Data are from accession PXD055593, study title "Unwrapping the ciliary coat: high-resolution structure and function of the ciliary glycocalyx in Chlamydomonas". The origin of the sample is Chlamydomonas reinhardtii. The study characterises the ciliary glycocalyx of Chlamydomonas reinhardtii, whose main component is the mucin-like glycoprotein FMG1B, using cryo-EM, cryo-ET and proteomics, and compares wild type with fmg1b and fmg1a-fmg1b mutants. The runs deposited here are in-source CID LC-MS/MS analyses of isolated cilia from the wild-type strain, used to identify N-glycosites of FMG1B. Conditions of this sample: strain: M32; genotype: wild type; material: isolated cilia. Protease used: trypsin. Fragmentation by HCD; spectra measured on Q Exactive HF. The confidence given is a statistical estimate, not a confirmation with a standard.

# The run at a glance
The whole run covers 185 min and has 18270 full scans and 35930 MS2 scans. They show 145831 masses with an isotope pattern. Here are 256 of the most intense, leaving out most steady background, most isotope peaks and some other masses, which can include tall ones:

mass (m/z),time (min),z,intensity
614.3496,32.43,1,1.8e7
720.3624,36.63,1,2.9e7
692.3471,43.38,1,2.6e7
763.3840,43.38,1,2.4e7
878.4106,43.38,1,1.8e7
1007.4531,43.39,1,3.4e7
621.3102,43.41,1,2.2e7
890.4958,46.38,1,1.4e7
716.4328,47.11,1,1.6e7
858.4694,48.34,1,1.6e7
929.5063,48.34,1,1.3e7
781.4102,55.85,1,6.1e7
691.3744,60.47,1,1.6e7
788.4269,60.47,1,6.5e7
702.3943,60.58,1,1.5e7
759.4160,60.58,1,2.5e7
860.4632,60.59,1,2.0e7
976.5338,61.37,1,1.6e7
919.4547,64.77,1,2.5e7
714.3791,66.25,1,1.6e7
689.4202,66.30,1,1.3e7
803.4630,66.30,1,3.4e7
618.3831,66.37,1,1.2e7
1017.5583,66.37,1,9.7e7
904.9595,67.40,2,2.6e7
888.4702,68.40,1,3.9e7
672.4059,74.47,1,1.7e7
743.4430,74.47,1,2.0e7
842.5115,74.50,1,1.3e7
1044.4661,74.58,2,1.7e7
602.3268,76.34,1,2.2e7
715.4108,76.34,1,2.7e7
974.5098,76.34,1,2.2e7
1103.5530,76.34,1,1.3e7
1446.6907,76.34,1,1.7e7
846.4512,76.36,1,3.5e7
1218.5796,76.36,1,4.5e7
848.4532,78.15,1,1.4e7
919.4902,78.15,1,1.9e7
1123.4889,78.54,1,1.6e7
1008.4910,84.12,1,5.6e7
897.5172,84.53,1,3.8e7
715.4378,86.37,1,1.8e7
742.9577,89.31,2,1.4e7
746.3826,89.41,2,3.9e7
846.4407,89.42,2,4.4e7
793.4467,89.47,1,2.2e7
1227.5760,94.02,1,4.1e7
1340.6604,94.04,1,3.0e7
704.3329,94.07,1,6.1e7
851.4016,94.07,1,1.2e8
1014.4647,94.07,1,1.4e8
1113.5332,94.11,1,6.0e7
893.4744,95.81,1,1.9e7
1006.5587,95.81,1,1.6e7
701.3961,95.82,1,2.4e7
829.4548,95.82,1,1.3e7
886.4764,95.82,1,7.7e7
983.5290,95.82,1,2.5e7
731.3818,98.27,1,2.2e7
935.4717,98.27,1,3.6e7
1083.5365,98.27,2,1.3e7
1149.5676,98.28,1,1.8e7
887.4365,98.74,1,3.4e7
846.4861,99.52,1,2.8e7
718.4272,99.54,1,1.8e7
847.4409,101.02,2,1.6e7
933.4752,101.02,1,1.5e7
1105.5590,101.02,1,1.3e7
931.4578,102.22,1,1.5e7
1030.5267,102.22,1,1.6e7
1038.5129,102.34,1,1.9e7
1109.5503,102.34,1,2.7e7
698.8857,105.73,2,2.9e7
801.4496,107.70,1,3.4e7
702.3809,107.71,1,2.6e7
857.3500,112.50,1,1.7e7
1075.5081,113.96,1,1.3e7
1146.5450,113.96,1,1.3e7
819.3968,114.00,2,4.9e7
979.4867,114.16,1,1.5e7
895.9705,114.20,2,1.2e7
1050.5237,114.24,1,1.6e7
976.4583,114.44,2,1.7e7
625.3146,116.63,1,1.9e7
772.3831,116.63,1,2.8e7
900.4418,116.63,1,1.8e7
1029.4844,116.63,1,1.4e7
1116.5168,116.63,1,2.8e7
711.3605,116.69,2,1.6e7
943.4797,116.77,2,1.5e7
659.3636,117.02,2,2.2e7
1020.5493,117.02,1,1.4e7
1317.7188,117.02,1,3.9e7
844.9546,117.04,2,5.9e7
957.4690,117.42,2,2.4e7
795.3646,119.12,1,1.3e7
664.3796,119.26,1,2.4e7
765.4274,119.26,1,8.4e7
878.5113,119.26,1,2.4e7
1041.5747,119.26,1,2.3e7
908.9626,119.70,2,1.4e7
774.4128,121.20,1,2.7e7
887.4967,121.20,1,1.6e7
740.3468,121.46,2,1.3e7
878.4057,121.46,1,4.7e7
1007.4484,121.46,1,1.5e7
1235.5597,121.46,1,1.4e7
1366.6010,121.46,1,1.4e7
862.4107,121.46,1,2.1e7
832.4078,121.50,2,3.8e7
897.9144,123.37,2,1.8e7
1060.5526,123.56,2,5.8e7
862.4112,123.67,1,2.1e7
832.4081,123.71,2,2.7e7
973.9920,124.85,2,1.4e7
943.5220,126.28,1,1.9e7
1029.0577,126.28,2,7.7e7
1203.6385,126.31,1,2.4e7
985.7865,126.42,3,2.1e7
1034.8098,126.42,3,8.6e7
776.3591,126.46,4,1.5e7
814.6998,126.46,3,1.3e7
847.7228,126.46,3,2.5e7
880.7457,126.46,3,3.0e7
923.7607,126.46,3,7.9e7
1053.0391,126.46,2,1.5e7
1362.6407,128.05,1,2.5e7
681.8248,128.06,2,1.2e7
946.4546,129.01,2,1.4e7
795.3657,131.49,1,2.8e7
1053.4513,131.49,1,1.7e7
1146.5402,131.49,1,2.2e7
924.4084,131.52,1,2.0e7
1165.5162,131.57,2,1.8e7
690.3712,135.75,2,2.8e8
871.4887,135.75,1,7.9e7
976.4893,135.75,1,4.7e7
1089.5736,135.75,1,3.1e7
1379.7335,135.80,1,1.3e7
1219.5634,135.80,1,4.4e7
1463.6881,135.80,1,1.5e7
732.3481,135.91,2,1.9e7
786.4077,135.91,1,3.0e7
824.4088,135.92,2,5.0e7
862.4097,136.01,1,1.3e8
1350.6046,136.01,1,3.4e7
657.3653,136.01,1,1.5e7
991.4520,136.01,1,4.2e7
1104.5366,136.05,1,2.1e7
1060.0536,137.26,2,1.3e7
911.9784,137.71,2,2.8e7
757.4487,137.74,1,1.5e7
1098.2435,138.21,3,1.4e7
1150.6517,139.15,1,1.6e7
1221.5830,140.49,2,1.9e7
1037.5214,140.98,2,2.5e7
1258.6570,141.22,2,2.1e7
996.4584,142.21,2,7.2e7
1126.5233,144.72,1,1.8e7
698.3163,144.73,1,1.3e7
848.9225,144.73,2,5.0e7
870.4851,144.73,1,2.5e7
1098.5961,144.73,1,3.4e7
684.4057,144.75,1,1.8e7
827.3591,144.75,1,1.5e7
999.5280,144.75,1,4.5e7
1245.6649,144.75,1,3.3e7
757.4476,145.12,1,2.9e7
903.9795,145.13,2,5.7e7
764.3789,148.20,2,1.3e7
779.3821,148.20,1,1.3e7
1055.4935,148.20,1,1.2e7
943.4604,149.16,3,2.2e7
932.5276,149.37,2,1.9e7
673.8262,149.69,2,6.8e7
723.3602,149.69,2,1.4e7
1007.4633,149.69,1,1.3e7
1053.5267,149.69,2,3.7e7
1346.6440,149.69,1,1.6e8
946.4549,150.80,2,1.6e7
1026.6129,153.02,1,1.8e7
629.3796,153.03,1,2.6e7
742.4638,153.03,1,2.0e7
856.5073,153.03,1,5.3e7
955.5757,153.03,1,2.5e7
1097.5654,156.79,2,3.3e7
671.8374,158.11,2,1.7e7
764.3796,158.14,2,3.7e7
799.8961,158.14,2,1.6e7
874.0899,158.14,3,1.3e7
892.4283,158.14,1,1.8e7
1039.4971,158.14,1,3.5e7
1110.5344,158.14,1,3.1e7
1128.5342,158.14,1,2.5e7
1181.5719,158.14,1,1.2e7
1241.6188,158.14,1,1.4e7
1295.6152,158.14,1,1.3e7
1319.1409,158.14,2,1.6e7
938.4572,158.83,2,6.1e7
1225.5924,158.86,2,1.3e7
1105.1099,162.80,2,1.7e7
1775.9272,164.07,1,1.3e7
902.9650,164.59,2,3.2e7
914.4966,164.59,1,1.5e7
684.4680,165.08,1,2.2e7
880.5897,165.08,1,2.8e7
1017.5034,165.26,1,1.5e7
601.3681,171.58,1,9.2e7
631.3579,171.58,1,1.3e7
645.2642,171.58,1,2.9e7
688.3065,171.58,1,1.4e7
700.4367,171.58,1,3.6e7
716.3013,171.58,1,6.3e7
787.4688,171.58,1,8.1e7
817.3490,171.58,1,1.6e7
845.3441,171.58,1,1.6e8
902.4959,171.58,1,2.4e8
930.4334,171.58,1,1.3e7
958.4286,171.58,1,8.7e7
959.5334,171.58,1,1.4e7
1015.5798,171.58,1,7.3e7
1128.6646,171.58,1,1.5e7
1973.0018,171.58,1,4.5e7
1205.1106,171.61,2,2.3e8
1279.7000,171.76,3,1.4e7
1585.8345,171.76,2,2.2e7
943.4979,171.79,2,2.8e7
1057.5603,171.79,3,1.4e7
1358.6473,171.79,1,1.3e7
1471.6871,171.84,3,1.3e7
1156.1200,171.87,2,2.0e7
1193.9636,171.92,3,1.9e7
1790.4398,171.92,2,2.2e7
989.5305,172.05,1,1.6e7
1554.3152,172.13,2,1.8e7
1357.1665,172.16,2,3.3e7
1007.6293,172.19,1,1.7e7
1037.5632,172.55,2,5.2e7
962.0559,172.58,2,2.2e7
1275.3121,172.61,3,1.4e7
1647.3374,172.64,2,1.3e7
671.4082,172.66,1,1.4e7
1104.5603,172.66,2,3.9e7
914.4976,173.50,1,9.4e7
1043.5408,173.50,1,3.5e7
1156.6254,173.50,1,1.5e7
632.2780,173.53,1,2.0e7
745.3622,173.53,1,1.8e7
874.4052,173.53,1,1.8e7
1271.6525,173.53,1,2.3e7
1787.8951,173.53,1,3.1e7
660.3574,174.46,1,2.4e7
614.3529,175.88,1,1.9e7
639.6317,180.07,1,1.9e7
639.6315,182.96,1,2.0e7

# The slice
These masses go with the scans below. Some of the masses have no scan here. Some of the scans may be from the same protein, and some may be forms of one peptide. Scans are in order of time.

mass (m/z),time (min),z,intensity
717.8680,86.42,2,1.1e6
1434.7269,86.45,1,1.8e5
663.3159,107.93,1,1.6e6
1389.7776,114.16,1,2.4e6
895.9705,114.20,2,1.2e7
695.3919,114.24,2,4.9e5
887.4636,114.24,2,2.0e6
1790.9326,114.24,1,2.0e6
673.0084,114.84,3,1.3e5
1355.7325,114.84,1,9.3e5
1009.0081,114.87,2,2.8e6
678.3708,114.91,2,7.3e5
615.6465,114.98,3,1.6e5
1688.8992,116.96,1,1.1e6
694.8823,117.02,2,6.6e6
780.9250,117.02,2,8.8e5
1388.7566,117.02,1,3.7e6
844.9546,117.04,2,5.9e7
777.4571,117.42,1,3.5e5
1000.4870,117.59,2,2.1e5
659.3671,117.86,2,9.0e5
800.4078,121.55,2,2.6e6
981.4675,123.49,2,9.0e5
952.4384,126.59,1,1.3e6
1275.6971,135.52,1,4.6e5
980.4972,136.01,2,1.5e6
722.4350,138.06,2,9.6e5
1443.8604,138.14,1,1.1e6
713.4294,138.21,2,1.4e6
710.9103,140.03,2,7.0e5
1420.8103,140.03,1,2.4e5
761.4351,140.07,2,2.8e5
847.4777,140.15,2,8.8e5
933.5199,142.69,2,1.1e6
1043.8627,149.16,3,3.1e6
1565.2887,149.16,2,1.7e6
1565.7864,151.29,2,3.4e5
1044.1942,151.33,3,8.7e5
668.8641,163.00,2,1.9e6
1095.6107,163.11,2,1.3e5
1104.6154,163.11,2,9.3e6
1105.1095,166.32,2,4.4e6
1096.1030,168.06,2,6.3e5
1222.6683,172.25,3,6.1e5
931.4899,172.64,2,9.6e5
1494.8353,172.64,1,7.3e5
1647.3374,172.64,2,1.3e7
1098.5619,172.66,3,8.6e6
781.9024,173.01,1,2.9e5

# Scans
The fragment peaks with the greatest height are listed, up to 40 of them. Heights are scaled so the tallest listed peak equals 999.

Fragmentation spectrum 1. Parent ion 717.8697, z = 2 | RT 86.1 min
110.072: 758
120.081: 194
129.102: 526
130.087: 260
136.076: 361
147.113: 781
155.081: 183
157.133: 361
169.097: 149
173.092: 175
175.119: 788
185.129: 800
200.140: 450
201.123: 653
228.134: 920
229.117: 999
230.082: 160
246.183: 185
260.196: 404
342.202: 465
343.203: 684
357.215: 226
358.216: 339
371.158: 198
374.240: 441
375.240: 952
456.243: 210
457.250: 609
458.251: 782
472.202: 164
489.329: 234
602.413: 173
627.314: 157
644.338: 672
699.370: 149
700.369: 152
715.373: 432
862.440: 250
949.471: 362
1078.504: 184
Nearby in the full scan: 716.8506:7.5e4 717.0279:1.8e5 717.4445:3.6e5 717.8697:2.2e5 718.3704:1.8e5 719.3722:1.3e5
Ranked matches:
- LAATESFAPGDTVR, secure, 99%
Matched peaks: y1 (175.119), y3 (375.240), y6 (644.338), y7 (715.373), y8 (862.440), y9 (949.471), y10 (1078.504), b2 (185.129), b4 (357.215), y6-NH3 (627.314), a2 (157.133), int PGDT (371.158), Imm-F (120.081)

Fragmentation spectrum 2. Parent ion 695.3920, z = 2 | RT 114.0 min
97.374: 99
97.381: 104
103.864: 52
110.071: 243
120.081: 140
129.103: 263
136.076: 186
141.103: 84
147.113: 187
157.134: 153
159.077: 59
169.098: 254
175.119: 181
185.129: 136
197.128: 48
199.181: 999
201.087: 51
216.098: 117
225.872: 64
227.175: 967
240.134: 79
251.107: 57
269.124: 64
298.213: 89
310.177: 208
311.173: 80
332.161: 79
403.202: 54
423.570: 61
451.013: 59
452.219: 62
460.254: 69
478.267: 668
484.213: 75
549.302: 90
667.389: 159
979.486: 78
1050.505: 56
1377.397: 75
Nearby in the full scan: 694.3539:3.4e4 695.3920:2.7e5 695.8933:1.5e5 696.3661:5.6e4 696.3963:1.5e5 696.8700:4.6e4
Ranked matches:
- LLLAGSANTAPAYK, secure, 99%
Matched peaks: y1 (147.113), y2 (310.177), y4 (478.267), y5 (549.302), y10 (979.486), b2 (227.175), y1-H2O (129.103), y4-H2O (460.254), a2 (199.181), int AP-CO (141.103), int LA-CO (157.134), int SA (159.077), int AP (169.098), int LA (185.129), int NT (216.098), int APA (240.134), int LLA (298.213), int PAY (332.161), Imm-Y (136.076)

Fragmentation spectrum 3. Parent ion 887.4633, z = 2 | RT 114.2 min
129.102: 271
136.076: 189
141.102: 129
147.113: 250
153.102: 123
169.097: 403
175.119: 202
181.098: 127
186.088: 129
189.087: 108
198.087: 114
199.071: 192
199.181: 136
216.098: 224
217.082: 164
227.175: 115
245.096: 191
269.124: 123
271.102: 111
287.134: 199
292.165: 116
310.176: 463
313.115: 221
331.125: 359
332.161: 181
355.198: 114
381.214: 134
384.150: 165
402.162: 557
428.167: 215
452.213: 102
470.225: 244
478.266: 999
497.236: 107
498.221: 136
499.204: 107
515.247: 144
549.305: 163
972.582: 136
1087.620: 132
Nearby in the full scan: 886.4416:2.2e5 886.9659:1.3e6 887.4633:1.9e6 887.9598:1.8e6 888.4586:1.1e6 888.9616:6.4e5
Ranked matches: unassigned

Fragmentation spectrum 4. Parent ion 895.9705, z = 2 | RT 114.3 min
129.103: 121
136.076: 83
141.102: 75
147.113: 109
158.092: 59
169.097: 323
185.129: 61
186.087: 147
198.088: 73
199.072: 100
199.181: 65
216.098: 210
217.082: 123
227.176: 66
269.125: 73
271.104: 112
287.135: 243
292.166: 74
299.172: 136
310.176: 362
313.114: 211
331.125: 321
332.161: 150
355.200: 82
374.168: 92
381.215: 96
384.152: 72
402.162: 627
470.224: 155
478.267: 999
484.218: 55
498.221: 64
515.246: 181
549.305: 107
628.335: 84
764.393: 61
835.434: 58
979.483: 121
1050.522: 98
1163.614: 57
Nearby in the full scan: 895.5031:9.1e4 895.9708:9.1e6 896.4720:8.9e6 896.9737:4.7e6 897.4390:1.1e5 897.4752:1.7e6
Relative to scan 2, the neutral mass is about 401.16 Da heavier. The peaks in common include scan 2's y1, y2, y4, y5 and y10. Shifted by that mass: that scan's b2 to 628.335 (b6 here).
Ranked matches:
- DTNALLLAGSANTAPAYK, secure, 99%
Matched peaks: y1 (147.113), y2 (310.176), y3 (381.215), y4 (478.267), y5 (549.305), y7 (764.393), y8 (835.434), y10 (979.483), y11 (1050.522), y12 (1163.614), b2 (217.082), b3 (331.125), b4 (402.162), b5 (515.246), b6 (628.335), y1-H2O (129.103), y2-H2O (292.166), b2-H2O (199.072), b3-H2O (313.114), b4-H2O (384.152), b5-NH3 (498.221), a4 (374.168), int AP-CO (141.102), int NA-CO (158.092), int AP (169.097), int AL (185.129), int NA (186.087), int TN-H2O (198.088), int LL-CO (199.181), int TN (216.098), int LL (227.176), int TNA-H2O (269.125), int TNA (287.135), int NAL (299.172), int PAY (332.161), Imm-Y (136.076)

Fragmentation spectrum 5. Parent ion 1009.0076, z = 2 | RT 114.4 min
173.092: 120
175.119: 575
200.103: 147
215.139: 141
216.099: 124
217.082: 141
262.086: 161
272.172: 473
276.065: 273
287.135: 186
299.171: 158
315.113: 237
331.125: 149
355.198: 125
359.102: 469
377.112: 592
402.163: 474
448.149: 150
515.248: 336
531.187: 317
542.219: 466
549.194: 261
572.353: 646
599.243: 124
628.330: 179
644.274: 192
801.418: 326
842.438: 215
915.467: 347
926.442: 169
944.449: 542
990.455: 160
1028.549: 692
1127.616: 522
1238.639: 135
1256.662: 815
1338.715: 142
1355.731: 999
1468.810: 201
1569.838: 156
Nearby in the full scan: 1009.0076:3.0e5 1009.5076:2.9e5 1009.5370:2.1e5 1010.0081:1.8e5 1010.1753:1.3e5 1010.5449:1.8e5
Ranked matches:
- ATC(cam)DTIVEVLNGGDATKPR, secure, 99%
Matched peaks: y1 (175.119), y2 (272.172), y5 (572.353), y8 (801.418), y9 (915.467), y10 (1028.549), y11 (1127.616), y12 (1256.662), y13 (1355.731), y14 (1468.810), b2 (173.092), b4 (448.149), b5 (549.194), y12-H2O (1238.639), y13-NH3 (1338.715), b3-H2O (315.113), b5-H2O (531.187), b6-H2O (644.274), int TI (215.139), int DT (217.082), int TC(cam) (262.086), int C(cam)D (276.065), int TC(cam)D-H2O (359.102), int TC(cam)D (377.112)

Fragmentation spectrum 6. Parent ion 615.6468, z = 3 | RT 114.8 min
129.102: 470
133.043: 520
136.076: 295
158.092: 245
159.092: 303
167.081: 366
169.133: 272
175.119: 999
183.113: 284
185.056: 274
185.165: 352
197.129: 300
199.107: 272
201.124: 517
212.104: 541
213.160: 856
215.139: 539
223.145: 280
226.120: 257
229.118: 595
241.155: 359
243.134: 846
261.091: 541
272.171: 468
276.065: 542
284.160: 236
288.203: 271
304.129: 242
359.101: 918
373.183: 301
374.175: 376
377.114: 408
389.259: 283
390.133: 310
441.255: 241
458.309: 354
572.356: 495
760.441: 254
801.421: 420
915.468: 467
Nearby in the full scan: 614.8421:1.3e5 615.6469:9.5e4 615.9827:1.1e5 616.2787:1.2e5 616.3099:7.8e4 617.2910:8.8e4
Compared with scan 5, the neutral mass is about 172.08 Da lighter. The peaks in common include that scan's y1, y2, y5, y8 and y9. Shifted by that mass: scan 5's b4 to 276.065 (b2 here), b5 to 377.114 (b3 here).
Ranked matches:
- C(cam)DTIVEVLNGGDATKPR, probable, 90%
Matched peaks: y1 (175.119), y2 (272.171), y5 (572.356), y8 (801.421), y9 (915.468), b2 (276.065), b3 (377.114), y1-NH3 (158.092), b3-H2O (359.101), a1 (133.043)

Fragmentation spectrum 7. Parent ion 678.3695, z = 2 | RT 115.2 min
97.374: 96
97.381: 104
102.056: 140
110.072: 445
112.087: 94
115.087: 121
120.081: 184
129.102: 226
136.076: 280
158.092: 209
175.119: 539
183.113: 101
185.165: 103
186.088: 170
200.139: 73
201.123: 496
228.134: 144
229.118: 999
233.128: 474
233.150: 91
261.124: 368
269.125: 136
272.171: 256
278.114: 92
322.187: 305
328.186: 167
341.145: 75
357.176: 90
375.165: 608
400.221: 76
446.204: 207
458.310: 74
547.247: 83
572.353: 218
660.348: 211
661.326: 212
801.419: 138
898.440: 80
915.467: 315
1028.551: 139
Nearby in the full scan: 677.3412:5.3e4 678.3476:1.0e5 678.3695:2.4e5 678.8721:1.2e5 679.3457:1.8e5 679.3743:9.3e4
Against scan 6, the neutral mass is about 489.19 Da lighter. Recurring here: that scan's y1, y2, y5, y8 and y9.
Ranked matches:
- VEVLNGGDATKPR, secure, 99%
Matched peaks: y1 (175.119), y2 (272.171), y5 (572.353), y8 (801.419), y9 (915.467), y10 (1028.551), b2 (229.118), b3 (328.186), y1-NH3 (158.092), y9-NH3 (898.440), a2 (201.123), Imm-E (102.056), Imm-R-NH3 (112.087)

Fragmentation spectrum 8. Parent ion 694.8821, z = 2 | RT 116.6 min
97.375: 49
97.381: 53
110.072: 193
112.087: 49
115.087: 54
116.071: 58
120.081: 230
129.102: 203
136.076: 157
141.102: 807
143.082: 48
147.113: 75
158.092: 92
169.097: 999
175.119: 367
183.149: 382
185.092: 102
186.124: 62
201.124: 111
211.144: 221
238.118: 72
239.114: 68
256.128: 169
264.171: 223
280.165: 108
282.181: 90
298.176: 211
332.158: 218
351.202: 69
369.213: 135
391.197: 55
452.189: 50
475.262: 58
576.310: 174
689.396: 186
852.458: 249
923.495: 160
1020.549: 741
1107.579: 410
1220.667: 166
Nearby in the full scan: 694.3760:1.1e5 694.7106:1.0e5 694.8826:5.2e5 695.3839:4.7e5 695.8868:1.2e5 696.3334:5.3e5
Ranked matches:
- APISPAYLTSAAAR, secure, 99%
Matched peaks: y1 (175.119), y5 (475.262), y6 (576.310), y7 (689.396), y8 (852.458), y9 (923.495), y10 (1020.549), y11 (1107.579), y12 (1220.667), b2 (169.097), b3 (282.181), b4 (369.213), y1-NH3 (158.092), b3-H2O (264.171), b4-H2O (351.202), a2 (141.102), int AA-CO (115.087), int AA (143.082), int PI-CO (183.149), int SP (185.092), int IS (201.124), int PI (211.144), int SPA-H2O (238.118), int SPA (256.128), int PIS-H2O (280.165), int PIS (298.176), int PAY (332.158), Imm-R-NH3 (112.087), Imm-Y (136.076)

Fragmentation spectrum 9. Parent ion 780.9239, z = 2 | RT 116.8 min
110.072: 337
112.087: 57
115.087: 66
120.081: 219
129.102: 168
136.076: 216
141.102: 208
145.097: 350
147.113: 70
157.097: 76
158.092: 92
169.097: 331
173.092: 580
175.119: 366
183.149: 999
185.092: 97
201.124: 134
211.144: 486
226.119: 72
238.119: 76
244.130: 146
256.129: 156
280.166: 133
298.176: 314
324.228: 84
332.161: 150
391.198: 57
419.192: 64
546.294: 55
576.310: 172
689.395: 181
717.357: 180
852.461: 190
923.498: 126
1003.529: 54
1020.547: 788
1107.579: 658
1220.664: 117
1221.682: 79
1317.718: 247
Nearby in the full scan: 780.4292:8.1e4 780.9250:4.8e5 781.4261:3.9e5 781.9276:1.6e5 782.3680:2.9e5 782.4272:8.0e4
Against scan 8, this peptide measures about 172.08 Da heavier. The two peak together, so the shorter may have broken off the longer in the ion source. Shared peaks include scan 8's y1, y6, y7, y8, y9, y10, y11 and y12.
Ranked matches:
- TAAPISPAYLTSAAAR, secure, 99%
Matched peaks: y1 (175.119), y6 (576.310), y7 (689.395), y8 (852.461), y9 (923.498), y10 (1020.547), y11 (1107.579), y12 (1220.664), y13 (1317.718), b2 (173.092), b3 (244.130), y1-NH3 (158.092), y10-NH3 (1003.529), b3-H2O (226.119), a2 (145.097), int AP-CO (141.102), int SP-CO (157.097), int AP (169.097), int PI-CO (183.149), int SP (185.092), int IS (201.124), int PI (211.144), int SPA-H2O (238.119), int SPA (256.129), int PIS-H2O (280.166), int PIS (298.176), int PAY (332.161), int SPAY (419.192), int PAYLT (546.294), Imm-R-NH3 (112.087), Imm-Y (136.076)

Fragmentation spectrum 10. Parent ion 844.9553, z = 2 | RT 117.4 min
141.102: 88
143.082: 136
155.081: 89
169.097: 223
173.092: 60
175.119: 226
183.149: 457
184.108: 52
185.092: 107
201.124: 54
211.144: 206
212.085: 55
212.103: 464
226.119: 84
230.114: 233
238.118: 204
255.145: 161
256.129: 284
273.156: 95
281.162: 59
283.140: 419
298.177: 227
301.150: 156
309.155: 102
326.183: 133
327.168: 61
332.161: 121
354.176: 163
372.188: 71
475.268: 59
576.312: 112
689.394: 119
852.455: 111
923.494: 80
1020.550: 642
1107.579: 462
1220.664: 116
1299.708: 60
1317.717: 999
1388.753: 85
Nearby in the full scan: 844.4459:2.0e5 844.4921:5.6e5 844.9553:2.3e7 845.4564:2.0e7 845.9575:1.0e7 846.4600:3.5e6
Against scan 9, this peptide measures about 128.06 Da heavier. The two peak together, so the shorter may have broken off the longer in the ion source. Shared peaks include scan 9's y6, y7, y8, y9, y10, y11, y12 and y13. Moved by the same mass: that scan's b2 to 301.150 (b4 here), b3 to 372.188 (b5 here).
Ranked matches:
- AGTAAPISPAYLTSAAAR, secure, 99%
Matched peaks: y1 (175.119), y6 (576.312), y7 (689.394), y8 (852.455), y9 (923.494), y10 (1020.550), y11 (1107.579), y12 (1220.664), y13 (1317.717), y14 (1388.753), b3 (230.114), b4 (301.150), b5 (372.188), y13-H2O (1299.708), b3-H2O (212.103), b4-H2O (283.140), b5-H2O (354.176), a4 (273.156), int AP-CO (141.102), int AA (143.082), int TA-H2O (155.081), int AP (169.097), int TA (173.092), int PI-CO (183.149), int SP (185.092), int IS (201.124), int PI (211.144), int SPA-H2O (238.118), int SPA (256.129), int PIS (298.177), int PAY (332.161)

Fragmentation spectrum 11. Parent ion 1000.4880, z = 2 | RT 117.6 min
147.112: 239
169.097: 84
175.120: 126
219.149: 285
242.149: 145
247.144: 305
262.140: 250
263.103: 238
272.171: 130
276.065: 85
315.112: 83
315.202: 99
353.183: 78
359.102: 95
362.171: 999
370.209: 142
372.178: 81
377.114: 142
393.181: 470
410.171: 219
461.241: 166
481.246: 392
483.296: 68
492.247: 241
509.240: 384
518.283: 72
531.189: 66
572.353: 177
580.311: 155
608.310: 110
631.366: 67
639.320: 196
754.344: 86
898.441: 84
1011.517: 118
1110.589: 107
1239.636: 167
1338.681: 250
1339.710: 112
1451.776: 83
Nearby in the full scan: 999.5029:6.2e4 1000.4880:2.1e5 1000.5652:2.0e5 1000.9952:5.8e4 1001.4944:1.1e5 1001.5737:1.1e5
Relative to scan 5, this peptide measures about 17.04 Da lighter. Shared peaks include scan 5's y1, y2 and y5. Moved by the same mass: scan 5's y9 to 898.441, y10 to 1011.517, y11 to 1110.589, y12 to 1239.636, y13 to 1338.681.
Ranked matches:
- ATC(cam)DTIVEVLN(-nh3)GGDATKPR, favoured, 70%
- another sequence or form, outside chance, 30%
Matched peaks: y1 (175.120), y2 (272.171), y5 (572.353), y9 (898.441), y10 (1011.517), y11 (1110.589), y12 (1239.636), y13 (1338.681), y14 (1451.776), y4-H2O (483.296), b3-H2O (315.112), b5-H2O (531.189)

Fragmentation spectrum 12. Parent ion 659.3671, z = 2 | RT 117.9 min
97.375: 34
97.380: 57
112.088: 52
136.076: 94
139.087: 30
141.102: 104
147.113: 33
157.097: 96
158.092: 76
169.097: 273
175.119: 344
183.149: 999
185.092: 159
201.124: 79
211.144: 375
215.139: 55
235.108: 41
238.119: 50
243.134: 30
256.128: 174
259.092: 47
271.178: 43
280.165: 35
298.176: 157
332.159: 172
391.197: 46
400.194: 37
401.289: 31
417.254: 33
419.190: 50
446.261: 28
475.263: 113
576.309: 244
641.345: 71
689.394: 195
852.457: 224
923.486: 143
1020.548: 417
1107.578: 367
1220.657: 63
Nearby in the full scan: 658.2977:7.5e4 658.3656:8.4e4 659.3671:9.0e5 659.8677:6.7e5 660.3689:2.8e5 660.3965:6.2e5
Relative to scan 8, this peptide measures about 71.03 Da lighter. Recurring here: that scan's y5, y6, y7, y8, y9, y10, y11 and y12. Moved by the same mass: scan 8's b4 to 298.176 (b3 here).
Ranked matches:
- PISPAYLTSAAAR, secure, 99%
Matched peaks: y1 (175.119), y5 (475.263), y6 (576.309), y7 (689.394), y8 (852.457), y9 (923.486), y10 (1020.548), y11 (1107.578), y12 (1220.657), b2 (211.144), b3 (298.176), y1-NH3 (158.092), b3-H2O (280.165), a2 (183.149), int PA-CO (141.102), int SP-CO (157.097), int PA (169.097), int SP (185.092), int IS (201.124), int LT (215.139), int AY (235.108), int SPA-H2O (238.119), int SPA (256.128), int PAY (332.159), int SPAY (419.190), Imm-R-NH3 (112.088), Imm-Y (136.076)

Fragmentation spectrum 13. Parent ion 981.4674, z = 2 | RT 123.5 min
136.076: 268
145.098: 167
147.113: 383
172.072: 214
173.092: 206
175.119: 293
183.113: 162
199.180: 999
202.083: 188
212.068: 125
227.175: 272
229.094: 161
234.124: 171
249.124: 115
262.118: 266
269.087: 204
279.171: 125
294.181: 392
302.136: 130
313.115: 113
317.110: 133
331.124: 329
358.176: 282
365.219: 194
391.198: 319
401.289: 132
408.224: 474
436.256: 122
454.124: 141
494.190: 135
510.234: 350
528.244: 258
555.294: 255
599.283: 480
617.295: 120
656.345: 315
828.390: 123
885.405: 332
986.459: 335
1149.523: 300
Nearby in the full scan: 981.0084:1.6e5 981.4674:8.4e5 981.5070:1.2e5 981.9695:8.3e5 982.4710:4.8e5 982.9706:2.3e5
Ranked matches:
- LLGNNSDVYTGGDTFNFK, secure, 99%
Matched peaks: y1 (147.113), y2 (294.181), y3 (408.224), y4 (555.294), y5 (656.345), y7 (828.390), y8 (885.405), y9 (986.459), y10 (1149.523), b2 (227.175), y3-NH3 (391.198), a2 (199.180), int GN (172.072), int NS (202.083), int NN (229.094), int FN-CO (234.124), int TF (249.124), int FN (262.118), int SDV (302.136), int NSD (317.110), int TGGD (331.124), int TFNF (510.234), Imm-Y (136.076)

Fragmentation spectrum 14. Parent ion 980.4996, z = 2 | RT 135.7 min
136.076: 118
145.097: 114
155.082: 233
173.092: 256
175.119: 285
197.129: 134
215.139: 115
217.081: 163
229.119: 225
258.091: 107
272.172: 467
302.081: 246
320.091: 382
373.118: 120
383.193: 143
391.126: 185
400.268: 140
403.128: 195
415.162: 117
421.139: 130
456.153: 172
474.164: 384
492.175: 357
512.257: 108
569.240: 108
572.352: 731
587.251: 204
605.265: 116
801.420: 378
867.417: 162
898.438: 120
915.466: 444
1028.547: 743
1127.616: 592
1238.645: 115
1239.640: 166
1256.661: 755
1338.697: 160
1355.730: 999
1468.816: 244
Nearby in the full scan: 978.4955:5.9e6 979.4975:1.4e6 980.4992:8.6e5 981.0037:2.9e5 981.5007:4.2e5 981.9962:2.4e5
Relative to scan 5, the neutral mass is about 57.02 Da lighter. Recurring here: that scan's y5, y8, y9, y10, y11, y12, y13 and y14. Shifted by that mass: scan 5's b4 to 391.126, b5 to 492.175.
Ranked matches:
- ATCDTIVEVLNGGDATKPR, secure, 99%
Matched peaks: y1 (175.119), y2 (272.172), y3 (400.268), y5 (572.352), y8 (801.420), y9 (915.466), y10 (1028.547), y11 (1127.616), y12 (1256.661), y13 (1355.730), y14 (1468.816), b2 (173.092), b4 (391.126), b5 (492.175), b6 (605.265), y9-NH3 (898.438), y12-H2O (1238.645), y12-NH3 (1239.640), y13-NH3 (1338.697), b2-H2O (155.082), b3-H2O (258.091), b4-H2O (373.118), b5-H2O (474.164), b6-H2O (587.251), a2 (145.097), int TI-H2O (197.129), int TI (215.139), int DT (217.081), int VE (229.119), int TCD-H2O (302.081), int TCD (320.091), int TCDT (421.139)

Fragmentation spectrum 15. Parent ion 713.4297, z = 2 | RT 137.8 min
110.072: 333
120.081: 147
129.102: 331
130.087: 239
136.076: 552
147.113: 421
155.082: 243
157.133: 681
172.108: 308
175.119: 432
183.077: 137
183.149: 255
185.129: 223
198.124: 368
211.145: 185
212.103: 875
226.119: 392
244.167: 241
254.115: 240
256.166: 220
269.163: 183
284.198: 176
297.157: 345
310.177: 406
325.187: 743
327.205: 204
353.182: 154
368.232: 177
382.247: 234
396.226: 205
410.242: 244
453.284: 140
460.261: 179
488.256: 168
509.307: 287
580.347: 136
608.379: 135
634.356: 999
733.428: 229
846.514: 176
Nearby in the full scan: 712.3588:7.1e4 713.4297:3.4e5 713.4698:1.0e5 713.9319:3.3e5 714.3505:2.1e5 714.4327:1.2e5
Ranked matches:
- ALAT(-h2o)AAVIVPNLYK, favoured, 80%
- another sequence or form, outside chance, 20%
Matched peaks: y1 (147.113), y2 (310.177), y5 (634.356), y6 (733.428), y7 (846.514), b2 (185.129), b3 (256.166), b5 (410.242), b7 (580.347), y1-H2O (129.102), y1-NH3 (130.087), a2 (157.133), a5 (382.247), int AT(-h2o)A (226.119), int AVI (284.198), int AT(-h2o)AA (297.157), int PNL (325.187), Imm-Y (136.076)

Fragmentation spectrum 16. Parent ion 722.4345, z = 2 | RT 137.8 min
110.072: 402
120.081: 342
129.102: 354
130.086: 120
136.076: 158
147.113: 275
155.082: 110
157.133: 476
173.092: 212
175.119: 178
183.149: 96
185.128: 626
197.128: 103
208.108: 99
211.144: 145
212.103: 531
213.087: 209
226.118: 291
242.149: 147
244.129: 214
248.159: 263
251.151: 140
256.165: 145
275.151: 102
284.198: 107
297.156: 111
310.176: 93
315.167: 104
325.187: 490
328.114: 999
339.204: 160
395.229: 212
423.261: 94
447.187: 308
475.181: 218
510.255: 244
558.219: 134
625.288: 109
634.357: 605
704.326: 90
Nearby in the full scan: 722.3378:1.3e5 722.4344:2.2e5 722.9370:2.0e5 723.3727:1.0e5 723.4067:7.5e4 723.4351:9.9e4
Ranked matches:
- ALATAAVIVPNLYK, probable, 90%
Matched peaks: y1 (147.113), y2 (310.176), y3 (423.261), y5 (634.357), b2 (185.128), b3 (256.165), y1-H2O (129.102), y1-NH3 (130.086), b4-H2O (339.204), a2 (157.133), int ATA-H2O (226.118), int AAV (242.149), int ATA (244.129), int AVI (284.198), int ATAA (315.167), int PNL (325.187), Imm-Y (136.076)

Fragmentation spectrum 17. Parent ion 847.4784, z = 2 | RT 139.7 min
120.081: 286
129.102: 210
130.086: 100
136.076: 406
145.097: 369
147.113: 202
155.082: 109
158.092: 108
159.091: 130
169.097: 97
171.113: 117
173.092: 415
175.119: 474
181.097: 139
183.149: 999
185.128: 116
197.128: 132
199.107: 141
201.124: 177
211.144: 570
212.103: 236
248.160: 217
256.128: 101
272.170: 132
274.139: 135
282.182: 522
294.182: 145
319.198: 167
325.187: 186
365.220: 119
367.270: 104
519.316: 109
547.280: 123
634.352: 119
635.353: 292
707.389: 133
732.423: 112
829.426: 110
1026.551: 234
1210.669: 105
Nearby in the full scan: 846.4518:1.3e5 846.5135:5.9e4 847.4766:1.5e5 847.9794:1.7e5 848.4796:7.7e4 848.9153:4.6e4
Ranked matches:
- TATPIALGYVTSSIATK, secure, 99%
Matched peaks: y1 (147.113), y2 (248.160), y3 (319.198), y5 (519.316), y7 (707.389), y10 (1026.551), y12 (1210.669), b2 (173.092), b3 (274.139), y1-H2O (129.102), y1-NH3 (130.086), b2-H2O (155.082), b3-H2O (256.128), a2 (145.097), int PIA (282.182), Imm-Y (136.076)

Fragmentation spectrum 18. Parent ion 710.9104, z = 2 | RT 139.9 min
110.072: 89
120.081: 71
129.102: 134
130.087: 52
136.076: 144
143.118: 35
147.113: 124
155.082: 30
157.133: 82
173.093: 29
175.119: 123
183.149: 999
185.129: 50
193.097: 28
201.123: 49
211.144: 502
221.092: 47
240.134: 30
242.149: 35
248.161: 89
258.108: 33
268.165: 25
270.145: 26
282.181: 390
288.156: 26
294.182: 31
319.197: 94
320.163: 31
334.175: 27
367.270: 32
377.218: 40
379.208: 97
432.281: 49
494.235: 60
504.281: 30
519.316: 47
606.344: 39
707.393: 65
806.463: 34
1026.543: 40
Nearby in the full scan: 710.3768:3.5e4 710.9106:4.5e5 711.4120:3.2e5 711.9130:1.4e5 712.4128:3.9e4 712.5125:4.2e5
Relative to scan 17, this peptide measures about 273.14 Da lighter. The peaks in common include that scan's y1, y2, y3, y5, y7 and y10.
Ranked matches:
- PIALGYVTSSIATK, secure, 99%
Matched peaks: y1 (147.113), y2 (248.161), y3 (319.197), y4 (432.281), y5 (519.316), y6 (606.344), y7 (707.393), y8 (806.463), y10 (1026.543), b2 (211.144), b3 (282.181), y1-H2O (129.102), y1-NH3 (130.087), a2 (183.149), int AT-H2O (155.082), int IA-CO (157.133), int AT (173.093), int IA (185.129), int GY-CO (193.097), int VT (201.123), int GY (221.092), int ALG (242.149), int VTS-H2O (270.145), int VTS (288.156), int GYV (320.163), int LGY (334.175), Imm-Y (136.076)

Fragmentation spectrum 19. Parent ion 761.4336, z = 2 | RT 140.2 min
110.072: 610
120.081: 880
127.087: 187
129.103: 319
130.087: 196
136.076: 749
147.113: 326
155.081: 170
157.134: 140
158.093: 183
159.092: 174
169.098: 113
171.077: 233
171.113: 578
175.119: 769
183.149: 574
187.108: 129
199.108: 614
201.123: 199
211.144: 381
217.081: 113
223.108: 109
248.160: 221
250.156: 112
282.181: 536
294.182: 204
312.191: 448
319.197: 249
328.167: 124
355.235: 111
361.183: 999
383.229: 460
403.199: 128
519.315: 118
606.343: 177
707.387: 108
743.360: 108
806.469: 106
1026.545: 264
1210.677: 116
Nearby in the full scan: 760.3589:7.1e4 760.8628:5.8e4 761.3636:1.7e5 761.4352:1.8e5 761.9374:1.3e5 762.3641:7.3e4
Against scan 18, the neutral mass is about 101.05 Da heavier. Shared peaks include scan 18's y1, y2, y3, y5, y6, y7, y8 and y10. Moved by the same mass: scan 18's b2 to 312.191 (b3 here), b3 to 383.229 (b4 here).
Ranked matches:
- TPIALGYVTSSIATK, secure, 99%
Matched peaks: y1 (147.113), y2 (248.160), y3 (319.197), y5 (519.315), y6 (606.343), y7 (707.387), y8 (806.469), y10 (1026.545), y12 (1210.677), b2 (199.108), b3 (312.191), b4 (383.229), y1-H2O (129.103), y1-NH3 (130.087), b3-H2O (294.182), a2 (171.113), a4 (355.235), int PI-CO (183.149), int VT (201.123), int PI (211.144), int PIA (282.181), Imm-Y (136.076)

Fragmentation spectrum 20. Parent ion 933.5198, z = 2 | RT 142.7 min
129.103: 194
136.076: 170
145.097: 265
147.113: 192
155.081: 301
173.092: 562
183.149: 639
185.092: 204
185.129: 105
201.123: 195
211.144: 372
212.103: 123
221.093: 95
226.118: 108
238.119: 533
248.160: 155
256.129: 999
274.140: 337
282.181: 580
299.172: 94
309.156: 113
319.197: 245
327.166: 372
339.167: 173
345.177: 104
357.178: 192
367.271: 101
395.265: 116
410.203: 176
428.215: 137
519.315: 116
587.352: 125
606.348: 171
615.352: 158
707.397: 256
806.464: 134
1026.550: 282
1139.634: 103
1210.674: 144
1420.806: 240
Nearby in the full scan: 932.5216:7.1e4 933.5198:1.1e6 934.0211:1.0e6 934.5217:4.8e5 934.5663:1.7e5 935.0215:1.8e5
Compared with scan 17, this peptide measures about 172.08 Da heavier. Shared peaks include scan 17's y1, y2, y3, y5, y7, y10 and y12. Moved by the same mass: that scan's b2 to 345.177 (b4 here).
Ranked matches:
- ATTATPIALGYVTSSIATK, secure, 99%
Matched peaks: y1 (147.113), y2 (248.160), y3 (319.197), y5 (519.315), y6 (606.348), y7 (707.397), y8 (806.464), y10 (1026.550), y11 (1139.634), y12 (1210.674), y14 (1420.806), b2 (173.092), b3 (274.140), b4 (345.177), y1-H2O (129.103), b2-H2O (155.081), b3-H2O (256.129), b4-H2O (327.166), b5-H2O (428.215), a2 (145.097), int PI-CO (183.149), int IA (185.129), int VT (201.123), int PI (211.144), int GY (221.093), int PIA (282.181), int PIAL (395.265), int PIALGY (615.352), Imm-Y (136.076)

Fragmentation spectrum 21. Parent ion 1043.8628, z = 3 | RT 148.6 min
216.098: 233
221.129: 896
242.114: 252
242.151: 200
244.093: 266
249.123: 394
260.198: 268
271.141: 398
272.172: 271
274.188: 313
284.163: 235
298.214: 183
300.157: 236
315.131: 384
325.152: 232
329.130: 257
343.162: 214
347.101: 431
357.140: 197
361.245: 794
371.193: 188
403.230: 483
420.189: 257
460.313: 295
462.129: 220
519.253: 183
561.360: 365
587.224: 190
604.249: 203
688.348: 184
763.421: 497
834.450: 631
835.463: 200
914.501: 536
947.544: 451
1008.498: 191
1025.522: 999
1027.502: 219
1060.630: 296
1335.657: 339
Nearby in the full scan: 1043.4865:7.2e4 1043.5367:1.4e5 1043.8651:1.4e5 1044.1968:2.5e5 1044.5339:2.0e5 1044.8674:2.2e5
Ranked matches:
- TFNGVC(cam)SVASATTVTGTTNEALLASDTVTLK, probable, 90%
Matched peaks: y2 (260.198), y3 (361.245), y4 (460.313), y5 (561.360), y7 (763.421), y8 (834.450), y9 (947.544), y10 (1060.630), b2 (249.123), b4 (420.189), b5 (519.253), a2 (221.129), int NGV (271.141), int ALL (298.214), int NEA (315.131)

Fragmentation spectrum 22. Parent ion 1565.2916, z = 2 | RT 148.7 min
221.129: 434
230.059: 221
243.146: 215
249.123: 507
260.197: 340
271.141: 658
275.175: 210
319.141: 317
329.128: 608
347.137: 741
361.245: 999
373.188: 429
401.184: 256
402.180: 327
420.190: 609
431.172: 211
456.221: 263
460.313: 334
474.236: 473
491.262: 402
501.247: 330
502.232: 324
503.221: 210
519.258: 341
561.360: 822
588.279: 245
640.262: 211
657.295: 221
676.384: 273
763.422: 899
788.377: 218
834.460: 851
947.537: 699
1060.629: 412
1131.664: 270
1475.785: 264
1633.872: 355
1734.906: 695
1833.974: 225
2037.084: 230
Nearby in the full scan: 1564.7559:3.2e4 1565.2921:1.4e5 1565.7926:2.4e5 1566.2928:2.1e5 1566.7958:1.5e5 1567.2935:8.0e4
The same neutral mass as scan 21, at another charge and at about the same time. The peaks in common include that scan's y2, y3, y4, y5, y7, y8, y9 and y10.
Ranked matches:
- TFNGVC(cam)SVASATTVTGTTNEALLASDTVTLK, secure, 99%
Matched peaks: y2 (260.197), y3 (361.245), y4 (460.313), y5 (561.360), y6 (676.384), y7 (763.422), y8 (834.460), y9 (947.537), y10 (1060.629), y11 (1131.664), y14 (1475.785), y16 (1633.872), y17 (1734.906), y18 (1833.974), b2 (249.123), b4 (420.190), b5 (519.258), b4-H2O (402.180), b5-H2O (501.247), b5-NH3 (502.232), a2 (221.129), a5 (491.262), int NGV (271.141), int FNG (319.141), int VC(cam)S-H2O (329.128), int VC(cam)S (347.137), int NGVC(cam) (431.172)

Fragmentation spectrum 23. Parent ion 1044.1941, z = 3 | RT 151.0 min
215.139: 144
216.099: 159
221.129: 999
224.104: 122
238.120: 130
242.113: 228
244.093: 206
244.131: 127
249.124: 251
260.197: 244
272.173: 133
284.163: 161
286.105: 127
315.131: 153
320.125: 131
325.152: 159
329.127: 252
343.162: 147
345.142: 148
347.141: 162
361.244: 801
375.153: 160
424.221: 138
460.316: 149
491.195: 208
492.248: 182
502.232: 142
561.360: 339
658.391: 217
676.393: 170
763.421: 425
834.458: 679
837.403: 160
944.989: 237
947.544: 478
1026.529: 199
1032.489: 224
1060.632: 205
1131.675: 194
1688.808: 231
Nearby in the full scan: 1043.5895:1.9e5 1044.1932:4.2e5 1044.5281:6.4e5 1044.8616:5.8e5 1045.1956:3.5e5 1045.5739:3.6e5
Against scan 22, the neutral mass is about 0.99 Da heavier. Shared peaks include that scan's y4, y5, y6, y7, y8, y9, y10 and y11.
Ranked matches:
- TFN(deam)GVC(cam)SVASATTVTGTTNEALLASDTVTLK, favoured, 70%
- TFNGVC(cam)SVASATTVTGTTNEALLASDTVTLK as its M+1 isotope, outside chance, 5%
- another sequence or form, outside chance, 25%
Matched peaks (best match): y2 (260.197), y3 (361.244), y4 (460.316), y5 (561.360), y6 (676.393), y7 (763.421), y8 (834.458), y9 (947.544), y10 (1060.632), y11 (1131.675), b2 (249.124), b5-H2O (502.232), a2 (221.129), int TL (215.139), int TN (216.099), int NE (244.093), int NEA (315.131), int FN(deam)G (320.125), int VC(cam)S-H2O (329.127), int TNE (345.142), int VC(cam)S (347.141), int ASDT (375.153)

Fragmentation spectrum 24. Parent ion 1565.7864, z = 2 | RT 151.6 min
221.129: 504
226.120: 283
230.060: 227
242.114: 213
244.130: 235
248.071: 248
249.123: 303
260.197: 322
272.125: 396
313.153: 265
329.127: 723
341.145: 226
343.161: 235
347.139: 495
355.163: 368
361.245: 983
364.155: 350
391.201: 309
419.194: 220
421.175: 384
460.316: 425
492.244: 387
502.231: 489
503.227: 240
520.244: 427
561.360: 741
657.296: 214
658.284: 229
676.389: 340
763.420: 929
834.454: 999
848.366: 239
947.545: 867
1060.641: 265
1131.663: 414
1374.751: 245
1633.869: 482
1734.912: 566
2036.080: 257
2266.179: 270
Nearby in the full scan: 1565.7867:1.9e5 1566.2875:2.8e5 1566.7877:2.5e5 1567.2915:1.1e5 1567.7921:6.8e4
Relative to scan 22, the neutral mass is about 0.99 Da heavier. Recurring here: scan 22's y5, y6, y7, y8, y9, y11, y16 and y17. Shifted by that mass: that scan's b4 to 421.175, b5 to 520.244.
Ranked matches:
- TFN(deam)GVC(cam)SVASATTVTGTTNEALLASDTVTLK, secure, 98%
Matched peaks: y2 (260.197), y3 (361.245), y4 (460.316), y5 (561.360), y6 (676.389), y7 (763.420), y8 (834.454), y9 (947.545), y11 (1131.663), y13 (1374.751), y16 (1633.869), y17 (1734.912), y20 (2036.080), b2 (249.123), b3 (364.155), b4 (421.175), b5 (520.244), b5-H2O (502.231), b8-H2O (848.366), a2 (221.129), a5 (492.244), int C(cam)S-H2O (230.060), int C(cam)S (248.071), int N(deam)GV (272.125), int VC(cam)S-H2O (329.127), int VC(cam)S (347.139), int FN(deam)GV (419.194)

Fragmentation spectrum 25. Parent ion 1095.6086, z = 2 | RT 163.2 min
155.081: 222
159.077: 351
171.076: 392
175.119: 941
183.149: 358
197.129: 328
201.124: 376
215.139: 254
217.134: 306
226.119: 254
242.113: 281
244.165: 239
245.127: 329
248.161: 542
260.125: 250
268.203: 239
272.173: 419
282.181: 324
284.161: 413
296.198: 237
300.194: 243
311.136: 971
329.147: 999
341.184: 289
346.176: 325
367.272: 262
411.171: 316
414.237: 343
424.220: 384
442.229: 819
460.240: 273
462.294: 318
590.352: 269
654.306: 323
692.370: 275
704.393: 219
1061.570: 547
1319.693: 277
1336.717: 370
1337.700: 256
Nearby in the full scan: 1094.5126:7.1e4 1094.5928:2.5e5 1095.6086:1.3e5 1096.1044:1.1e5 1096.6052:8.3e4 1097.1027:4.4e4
Ranked matches: no peptide assigned

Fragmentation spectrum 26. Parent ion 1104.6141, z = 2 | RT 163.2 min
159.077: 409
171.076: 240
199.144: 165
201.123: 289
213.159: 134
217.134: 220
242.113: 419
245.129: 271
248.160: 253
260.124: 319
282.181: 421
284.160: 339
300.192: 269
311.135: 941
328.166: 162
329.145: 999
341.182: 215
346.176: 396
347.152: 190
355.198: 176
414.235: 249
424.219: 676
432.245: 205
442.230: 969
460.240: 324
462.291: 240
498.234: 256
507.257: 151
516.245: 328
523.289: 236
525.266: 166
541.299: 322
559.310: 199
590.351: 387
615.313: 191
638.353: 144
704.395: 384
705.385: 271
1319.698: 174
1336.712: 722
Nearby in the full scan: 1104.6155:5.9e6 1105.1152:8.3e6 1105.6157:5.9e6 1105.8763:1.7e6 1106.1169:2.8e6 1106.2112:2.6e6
Ranked matches:
- SATSIVVTLPFTSTVNGATLTK, probable, 90%
Matched peaks: y2 (248.160), y4 (462.291), y6 (590.351), y7 (704.395), y13 (1336.712), b2 (159.077), b3 (260.124), b5 (460.240), b6 (559.310), b3-H2O (242.113), b4-H2O (329.145), b5-H2O (442.230), b6-H2O (541.299), a5 (432.245), int VV (199.144), int SI (201.123), int IV (213.159), int PF-CO (217.134), int PF (245.129), int SIV-H2O (282.181), int SIV (300.192), int PFT-H2O (328.166), int PFT (346.176)

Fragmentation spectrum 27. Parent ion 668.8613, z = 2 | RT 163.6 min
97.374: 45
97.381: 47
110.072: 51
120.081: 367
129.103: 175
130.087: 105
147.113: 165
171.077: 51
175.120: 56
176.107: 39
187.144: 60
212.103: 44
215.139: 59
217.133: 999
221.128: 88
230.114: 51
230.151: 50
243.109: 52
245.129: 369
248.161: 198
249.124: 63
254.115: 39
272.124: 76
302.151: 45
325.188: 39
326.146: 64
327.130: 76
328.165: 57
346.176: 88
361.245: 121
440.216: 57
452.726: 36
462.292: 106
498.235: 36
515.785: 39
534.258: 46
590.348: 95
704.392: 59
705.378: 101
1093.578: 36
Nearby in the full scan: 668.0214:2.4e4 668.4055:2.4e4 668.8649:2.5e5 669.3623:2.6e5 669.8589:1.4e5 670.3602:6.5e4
Relative to scan 26, this peptide measures about 871.51 Da lighter. Recurring here: scan 26's y2, y4, y6 and y7.
Ranked matches:
- PFTSTVNGATLTK, secure, 99%
Matched peaks: y1 (147.113), y2 (248.161), y3 (361.245), y4 (462.292), y6 (590.348), y7 (704.392), b2 (245.129), b3 (346.176), b5 (534.258), y1-H2O (129.103), y1-NH3 (130.087), y2-H2O (230.151), b3-H2O (328.165), a2 (217.133), int TL-CO (187.144), int GAT-H2O (212.103), int TL (215.139), int FT-CO (221.128), int GAT (230.114), int NGA (243.109), int FT (249.124), Imm-F (120.081)

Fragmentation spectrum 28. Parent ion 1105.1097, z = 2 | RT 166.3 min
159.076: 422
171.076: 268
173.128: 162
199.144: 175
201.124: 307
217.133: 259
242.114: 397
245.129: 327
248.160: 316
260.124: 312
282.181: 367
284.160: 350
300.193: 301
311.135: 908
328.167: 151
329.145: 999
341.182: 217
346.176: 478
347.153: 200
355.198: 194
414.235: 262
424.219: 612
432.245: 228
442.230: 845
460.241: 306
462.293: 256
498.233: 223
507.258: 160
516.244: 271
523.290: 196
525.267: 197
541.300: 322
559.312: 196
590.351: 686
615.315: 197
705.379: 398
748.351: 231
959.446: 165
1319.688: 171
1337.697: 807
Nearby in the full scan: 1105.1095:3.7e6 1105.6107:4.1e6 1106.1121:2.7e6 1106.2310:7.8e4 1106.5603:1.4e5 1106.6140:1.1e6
Relative to scan 26, the neutral mass is about 0.99 Da heavier. Shared peaks include scan 26's b2, b3, b5, b6, y2, y4 and y6. Shifted by that mass: that scan's y7 to 705.379, y13 to 1337.697.
Ranked matches:
- SATSIVVTLPFTSTVN(deam)GATLTK, probable, 90%
Matched peaks: y2 (248.160), y4 (462.293), y6 (590.351), y7 (705.379), y13 (1337.697), b2 (159.076), b3 (260.124), b4 (347.153), b5 (460.241), b6 (559.312), y13-H2O (1319.688), b3-H2O (242.114), b4-H2O (329.145), b5-H2O (442.230), b6-H2O (541.300), a5 (432.245), int SI-CO (173.128), int VV (199.144), int SI (201.124), int PF-CO (217.133), int PF (245.129), int SIV-H2O (282.181), int SIV (300.193), int PFT-H2O (328.167), int PFT (346.176)

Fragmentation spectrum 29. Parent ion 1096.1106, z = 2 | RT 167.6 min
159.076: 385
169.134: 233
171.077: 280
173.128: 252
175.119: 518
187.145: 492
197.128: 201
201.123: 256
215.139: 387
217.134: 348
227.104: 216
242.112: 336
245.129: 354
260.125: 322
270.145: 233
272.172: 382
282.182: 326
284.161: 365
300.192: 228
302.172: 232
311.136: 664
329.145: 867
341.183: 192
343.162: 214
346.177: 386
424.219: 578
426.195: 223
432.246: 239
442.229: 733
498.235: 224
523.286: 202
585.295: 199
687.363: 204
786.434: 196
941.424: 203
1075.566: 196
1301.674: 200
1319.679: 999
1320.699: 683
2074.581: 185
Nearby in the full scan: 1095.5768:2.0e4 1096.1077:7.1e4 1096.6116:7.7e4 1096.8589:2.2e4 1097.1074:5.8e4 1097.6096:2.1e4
Ranked matches:
- SATSIVVTLPFTSTVN(-nh3)GATLTK, outside chance, 35%
- another sequence or form, favoured, 65%
Matched peaks: y7 (687.363), y8 (786.434), y11 (1075.566), y13 (1319.679), b2 (159.076), b3 (260.125), y13-H2O (1301.674), b3-H2O (242.112), b4-H2O (329.145), b5-H2O (442.229), int SIV-H2O (282.182), int TSI-H2O (284.161), int SIV (300.192), int TSI (302.172), int PFT (346.177)

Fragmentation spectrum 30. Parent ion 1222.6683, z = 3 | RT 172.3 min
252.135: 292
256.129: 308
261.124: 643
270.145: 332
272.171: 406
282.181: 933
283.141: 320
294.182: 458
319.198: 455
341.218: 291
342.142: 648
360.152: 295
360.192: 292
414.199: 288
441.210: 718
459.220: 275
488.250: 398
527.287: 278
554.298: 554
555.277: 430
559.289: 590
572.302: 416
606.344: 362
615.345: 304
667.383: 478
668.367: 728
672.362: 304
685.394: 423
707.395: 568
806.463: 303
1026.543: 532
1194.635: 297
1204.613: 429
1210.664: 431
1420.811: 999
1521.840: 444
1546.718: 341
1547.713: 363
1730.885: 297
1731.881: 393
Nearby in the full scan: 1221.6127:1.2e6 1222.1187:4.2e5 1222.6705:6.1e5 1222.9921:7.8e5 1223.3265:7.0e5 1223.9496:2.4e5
Ranked matches:
- SGNTVLLIGSAGGNAPYVQATTATPIALGYVTSSIATK as its M+1 isotope, favoured, 80%
- SGNTVLLIGSAGGN(deam)APYVQATTATPIALGYVTSSIATK, outside chance, 10%
- another sequence or form, outside chance, 10%
Matched peaks (best match): y3 (319.198), y6 (606.344), y7 (707.395), y8 (806.463), y10 (1026.543), y12 (1210.664), y14 (1420.811), y15 (1521.840), b4 (360.152), b5 (459.220), b6 (572.302), b7 (685.394), b4-H2O (342.142), b5-H2O (441.210), b6-H2O (554.298), b6-NH3 (555.277), b7-H2O (667.383), b7-NH3 (668.367), int ATP-H2O (252.135), int PY (261.124), int ATP (270.145), int PIA (282.181), int NAP (283.141), int PYV (360.192), int PYVQ (488.250), int PYVQA (559.289)

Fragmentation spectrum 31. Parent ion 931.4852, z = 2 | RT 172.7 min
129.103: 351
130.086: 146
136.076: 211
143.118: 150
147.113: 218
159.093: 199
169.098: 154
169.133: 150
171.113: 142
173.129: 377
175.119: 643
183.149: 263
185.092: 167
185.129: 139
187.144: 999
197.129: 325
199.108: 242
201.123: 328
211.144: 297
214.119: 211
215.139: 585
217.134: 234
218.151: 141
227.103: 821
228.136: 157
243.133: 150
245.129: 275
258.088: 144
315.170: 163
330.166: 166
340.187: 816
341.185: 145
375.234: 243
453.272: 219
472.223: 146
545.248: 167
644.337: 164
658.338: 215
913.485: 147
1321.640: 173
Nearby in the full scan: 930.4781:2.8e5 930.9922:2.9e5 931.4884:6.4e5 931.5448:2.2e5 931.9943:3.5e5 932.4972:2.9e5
Against scan 1, this peptide measures about 427.23 Da heavier. The peaks in common include scan 1's y1, y3 and y6.
Ranked matches:
- LTVNLAATESFAPGDTVR, favoured, 65%
- another sequence or form, outside chance, 35%
Matched peaks: y1 (175.119), y3 (375.234), y6 (644.337), y13 (1321.640), b2 (215.139), b2-H2O (197.129), a2 (187.144)

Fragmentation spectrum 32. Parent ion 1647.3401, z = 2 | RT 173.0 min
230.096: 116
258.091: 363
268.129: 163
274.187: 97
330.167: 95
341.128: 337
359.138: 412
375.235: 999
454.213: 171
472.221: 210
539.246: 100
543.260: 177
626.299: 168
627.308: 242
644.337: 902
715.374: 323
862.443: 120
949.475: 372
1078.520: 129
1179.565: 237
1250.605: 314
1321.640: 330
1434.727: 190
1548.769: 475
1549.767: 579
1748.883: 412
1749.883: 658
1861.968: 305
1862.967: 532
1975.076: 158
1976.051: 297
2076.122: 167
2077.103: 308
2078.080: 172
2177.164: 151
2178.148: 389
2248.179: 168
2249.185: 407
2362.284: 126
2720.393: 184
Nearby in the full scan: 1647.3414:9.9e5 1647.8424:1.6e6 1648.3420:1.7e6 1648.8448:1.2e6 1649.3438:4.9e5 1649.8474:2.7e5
Against scan 1, this peptide measures about 1858.94 Da heavier. Shared peaks include scan 1's y3, y6, y7, y8, y9 and y10.
Ranked matches:
- TLDSGTPC(cam)TLATTLLTVNLAATESFAPGDTVR, secure, 99%
Matched peaks: y2 (274.187), y3 (375.235), y6 (644.337), y7 (715.374), y8 (862.443), y9 (949.475), y10 (1078.520), y11 (1179.565), y12 (1250.605), y13 (1321.640), y14 (1434.727), y15 (1548.769), y17 (1748.883), y18 (1861.968), y21 (2177.164), y22 (2248.179), b3 (330.167), y6-NH3 (627.308), int PC(cam)-CO (230.096), int PC(cam) (258.091), int TPC(cam)-H2O (341.128), int TPC(cam) (359.138), int PC(cam)TL (472.221), int PC(cam)TLA (543.260), y15 isotope (1549.767), y17 isotope (1749.883), y18 isotope (1862.967), y22 isotope (2249.185)

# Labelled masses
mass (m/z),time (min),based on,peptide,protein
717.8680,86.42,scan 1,LAATESFAPGDTVR,Uncharacterized protein (A0A2K3DCH9)
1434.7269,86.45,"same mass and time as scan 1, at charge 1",LAATESFAPGDTVR,Uncharacterized protein (A0A2K3DCH9)
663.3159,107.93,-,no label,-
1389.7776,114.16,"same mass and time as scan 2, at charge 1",LLLAGSANTAPAYK,Uncharacterized protein (A0A2K3DCH9)
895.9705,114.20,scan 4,DTNALLLAGSANTAPAYK,Uncharacterized protein (A0A2K3DCH9)
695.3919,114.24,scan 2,LLLAGSANTAPAYK,Uncharacterized protein (A0A2K3DCH9)
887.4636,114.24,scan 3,no label,-
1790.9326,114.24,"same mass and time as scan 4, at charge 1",DTNALLLAGSANTAPAYK,Uncharacterized protein (A0A2K3DCH9)
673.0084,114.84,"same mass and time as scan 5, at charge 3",ATC(cam)DTIVEVLNGGDATKPR,Uncharacterized protein (A0A2K3DCH9)
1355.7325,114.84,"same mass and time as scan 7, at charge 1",VEVLNGGDATKPR,Uncharacterized protein (A0A2K3DCH9)
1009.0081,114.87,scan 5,ATC(cam)DTIVEVLNGGDATKPR,Uncharacterized protein (A0A2K3DCH9)
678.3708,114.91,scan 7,VEVLNGGDATKPR,Uncharacterized protein (A0A2K3DCH9)
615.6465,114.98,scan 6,C(cam)DTIVEVLNGGDATKPR,Uncharacterized protein (A0A2K3DCH9)
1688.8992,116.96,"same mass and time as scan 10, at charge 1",AGTAAPISPAYLTSAAAR,Uncharacterized protein (A0A2K3DCH9)
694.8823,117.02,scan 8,APISPAYLTSAAAR,Uncharacterized protein (A0A2K3DCH9)
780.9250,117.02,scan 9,TAAPISPAYLTSAAAR,Uncharacterized protein (A0A2K3DCH9)
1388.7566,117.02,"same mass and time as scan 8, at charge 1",APISPAYLTSAAAR,Uncharacterized protein (A0A2K3DCH9)
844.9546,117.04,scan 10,AGTAAPISPAYLTSAAAR,Uncharacterized protein (A0A2K3DCH9)
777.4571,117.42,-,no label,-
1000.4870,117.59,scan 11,ATC(cam)DTIVEVLN(-nh3)GGDATKPR (uncertain),"Uncharacterized protein (A0A2K3DCH9), if the peptide is right"
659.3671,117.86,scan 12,PISPAYLTSAAAR,Uncharacterized protein (A0A2K3DCH9)
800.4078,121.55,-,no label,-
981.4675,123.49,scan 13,LLGNNSDVYTGGDTFNFK,Uncharacterized protein (A0A2K3DCH9)
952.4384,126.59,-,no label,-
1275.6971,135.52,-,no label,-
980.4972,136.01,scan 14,ATCDTIVEVLNGGDATKPR,Uncharacterized protein (A0A2K3DCH9)
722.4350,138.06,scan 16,ALATAAVIVPNLYK,Uncharacterized protein (A0A2K3DCH9)
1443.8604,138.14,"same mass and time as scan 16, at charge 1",ALATAAVIVPNLYK,Uncharacterized protein (A0A2K3DCH9)
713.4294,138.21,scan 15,ALAT(-h2o)AAVIVPNLYK (uncertain),"Uncharacterized protein (A0A2K3DCH9), if the peptide is right"
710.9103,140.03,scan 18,PIALGYVTSSIATK,Uncharacterized protein (A0A2K3DCH9)
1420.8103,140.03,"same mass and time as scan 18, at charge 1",PIALGYVTSSIATK,Uncharacterized protein (A0A2K3DCH9)
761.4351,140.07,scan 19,TPIALGYVTSSIATK,Uncharacterized protein (A0A2K3DCH9)
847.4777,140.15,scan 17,TATPIALGYVTSSIATK,Uncharacterized protein (A0A2K3DCH9)
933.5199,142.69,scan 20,ATTATPIALGYVTSSIATK,Uncharacterized protein (A0A2K3DCH9)
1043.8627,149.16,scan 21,TFNGVC(cam)SVASATTVTGTTNEALLASDTVTLK,Uncharacterized protein (A0A2K3DCH9)
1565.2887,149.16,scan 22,TFNGVC(cam)SVASATTVTGTTNEALLASDTVTLK,Uncharacterized protein (A0A2K3DCH9)
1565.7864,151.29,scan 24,TFN(deam)GVC(cam)SVASATTVTGTTNEALLASDTVTLK,Uncharacterized protein (A0A2K3DCH9)
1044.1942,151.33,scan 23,TFN(deam)GVC(cam)SVASATTVTGTTNEALLASDTVTLK (uncertain),"Uncharacterized protein (A0A2K3DCH9), if the peptide is right"
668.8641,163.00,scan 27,PFTSTVNGATLTK,Uncharacterized protein (A0A2K3DCH9)
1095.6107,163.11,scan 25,no label,-
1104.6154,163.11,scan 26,SATSIVVTLPFTSTVNGATLTK,Uncharacterized protein (A0A2K3DCH9)
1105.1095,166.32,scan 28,SATSIVVTLPFTSTVN(deam)GATLTK,Uncharacterized protein (A0A2K3DCH9)
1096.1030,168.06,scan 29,SATSIVVTLPFTSTVN(-nh3)GATLTK (only a guess),"Uncharacterized protein (A0A2K3DCH9), if the peptide is right"
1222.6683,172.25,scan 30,SGNTVLLIGSAGGNAPYVQATTATPIALGYVTSSIATK as its M+1 isotope (uncertain),Uncharacterized protein (A0A2K3DCH9)
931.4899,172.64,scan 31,LTVNLAATESFAPGDTVR (uncertain),"Uncharacterized protein (A0A2K3DCH9), if the peptide is right"
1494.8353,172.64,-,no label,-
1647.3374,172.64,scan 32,TLDSGTPC(cam)TLATTLLTVNLAATESFAPGDTVR,Uncharacterized protein (A0A2K3DCH9)
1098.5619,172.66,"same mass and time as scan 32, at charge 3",TLDSGTPC(cam)TLATTLLTVNLAATESFAPGDTVR,Uncharacterized protein (A0A2K3DCH9)
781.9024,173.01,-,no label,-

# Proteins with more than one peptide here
- Scans 1, 2, 4, 5, 6, 7, 8, 9, 10, 12, 13, 14, 16, 17, 18, 19, 20, 21, 22, 24, 26, 27, 28, 30 and 32: 21 peptides of Uncharacterized protein (CHLRE_09g392867v5, A0A2K3DCH9). These scans cover residues 1210-1259, 1355-1445, 1448-1485 and 1633-1663 of its 4389 residues. Scans 11, 15, 23, 29 and 31 may belong here too.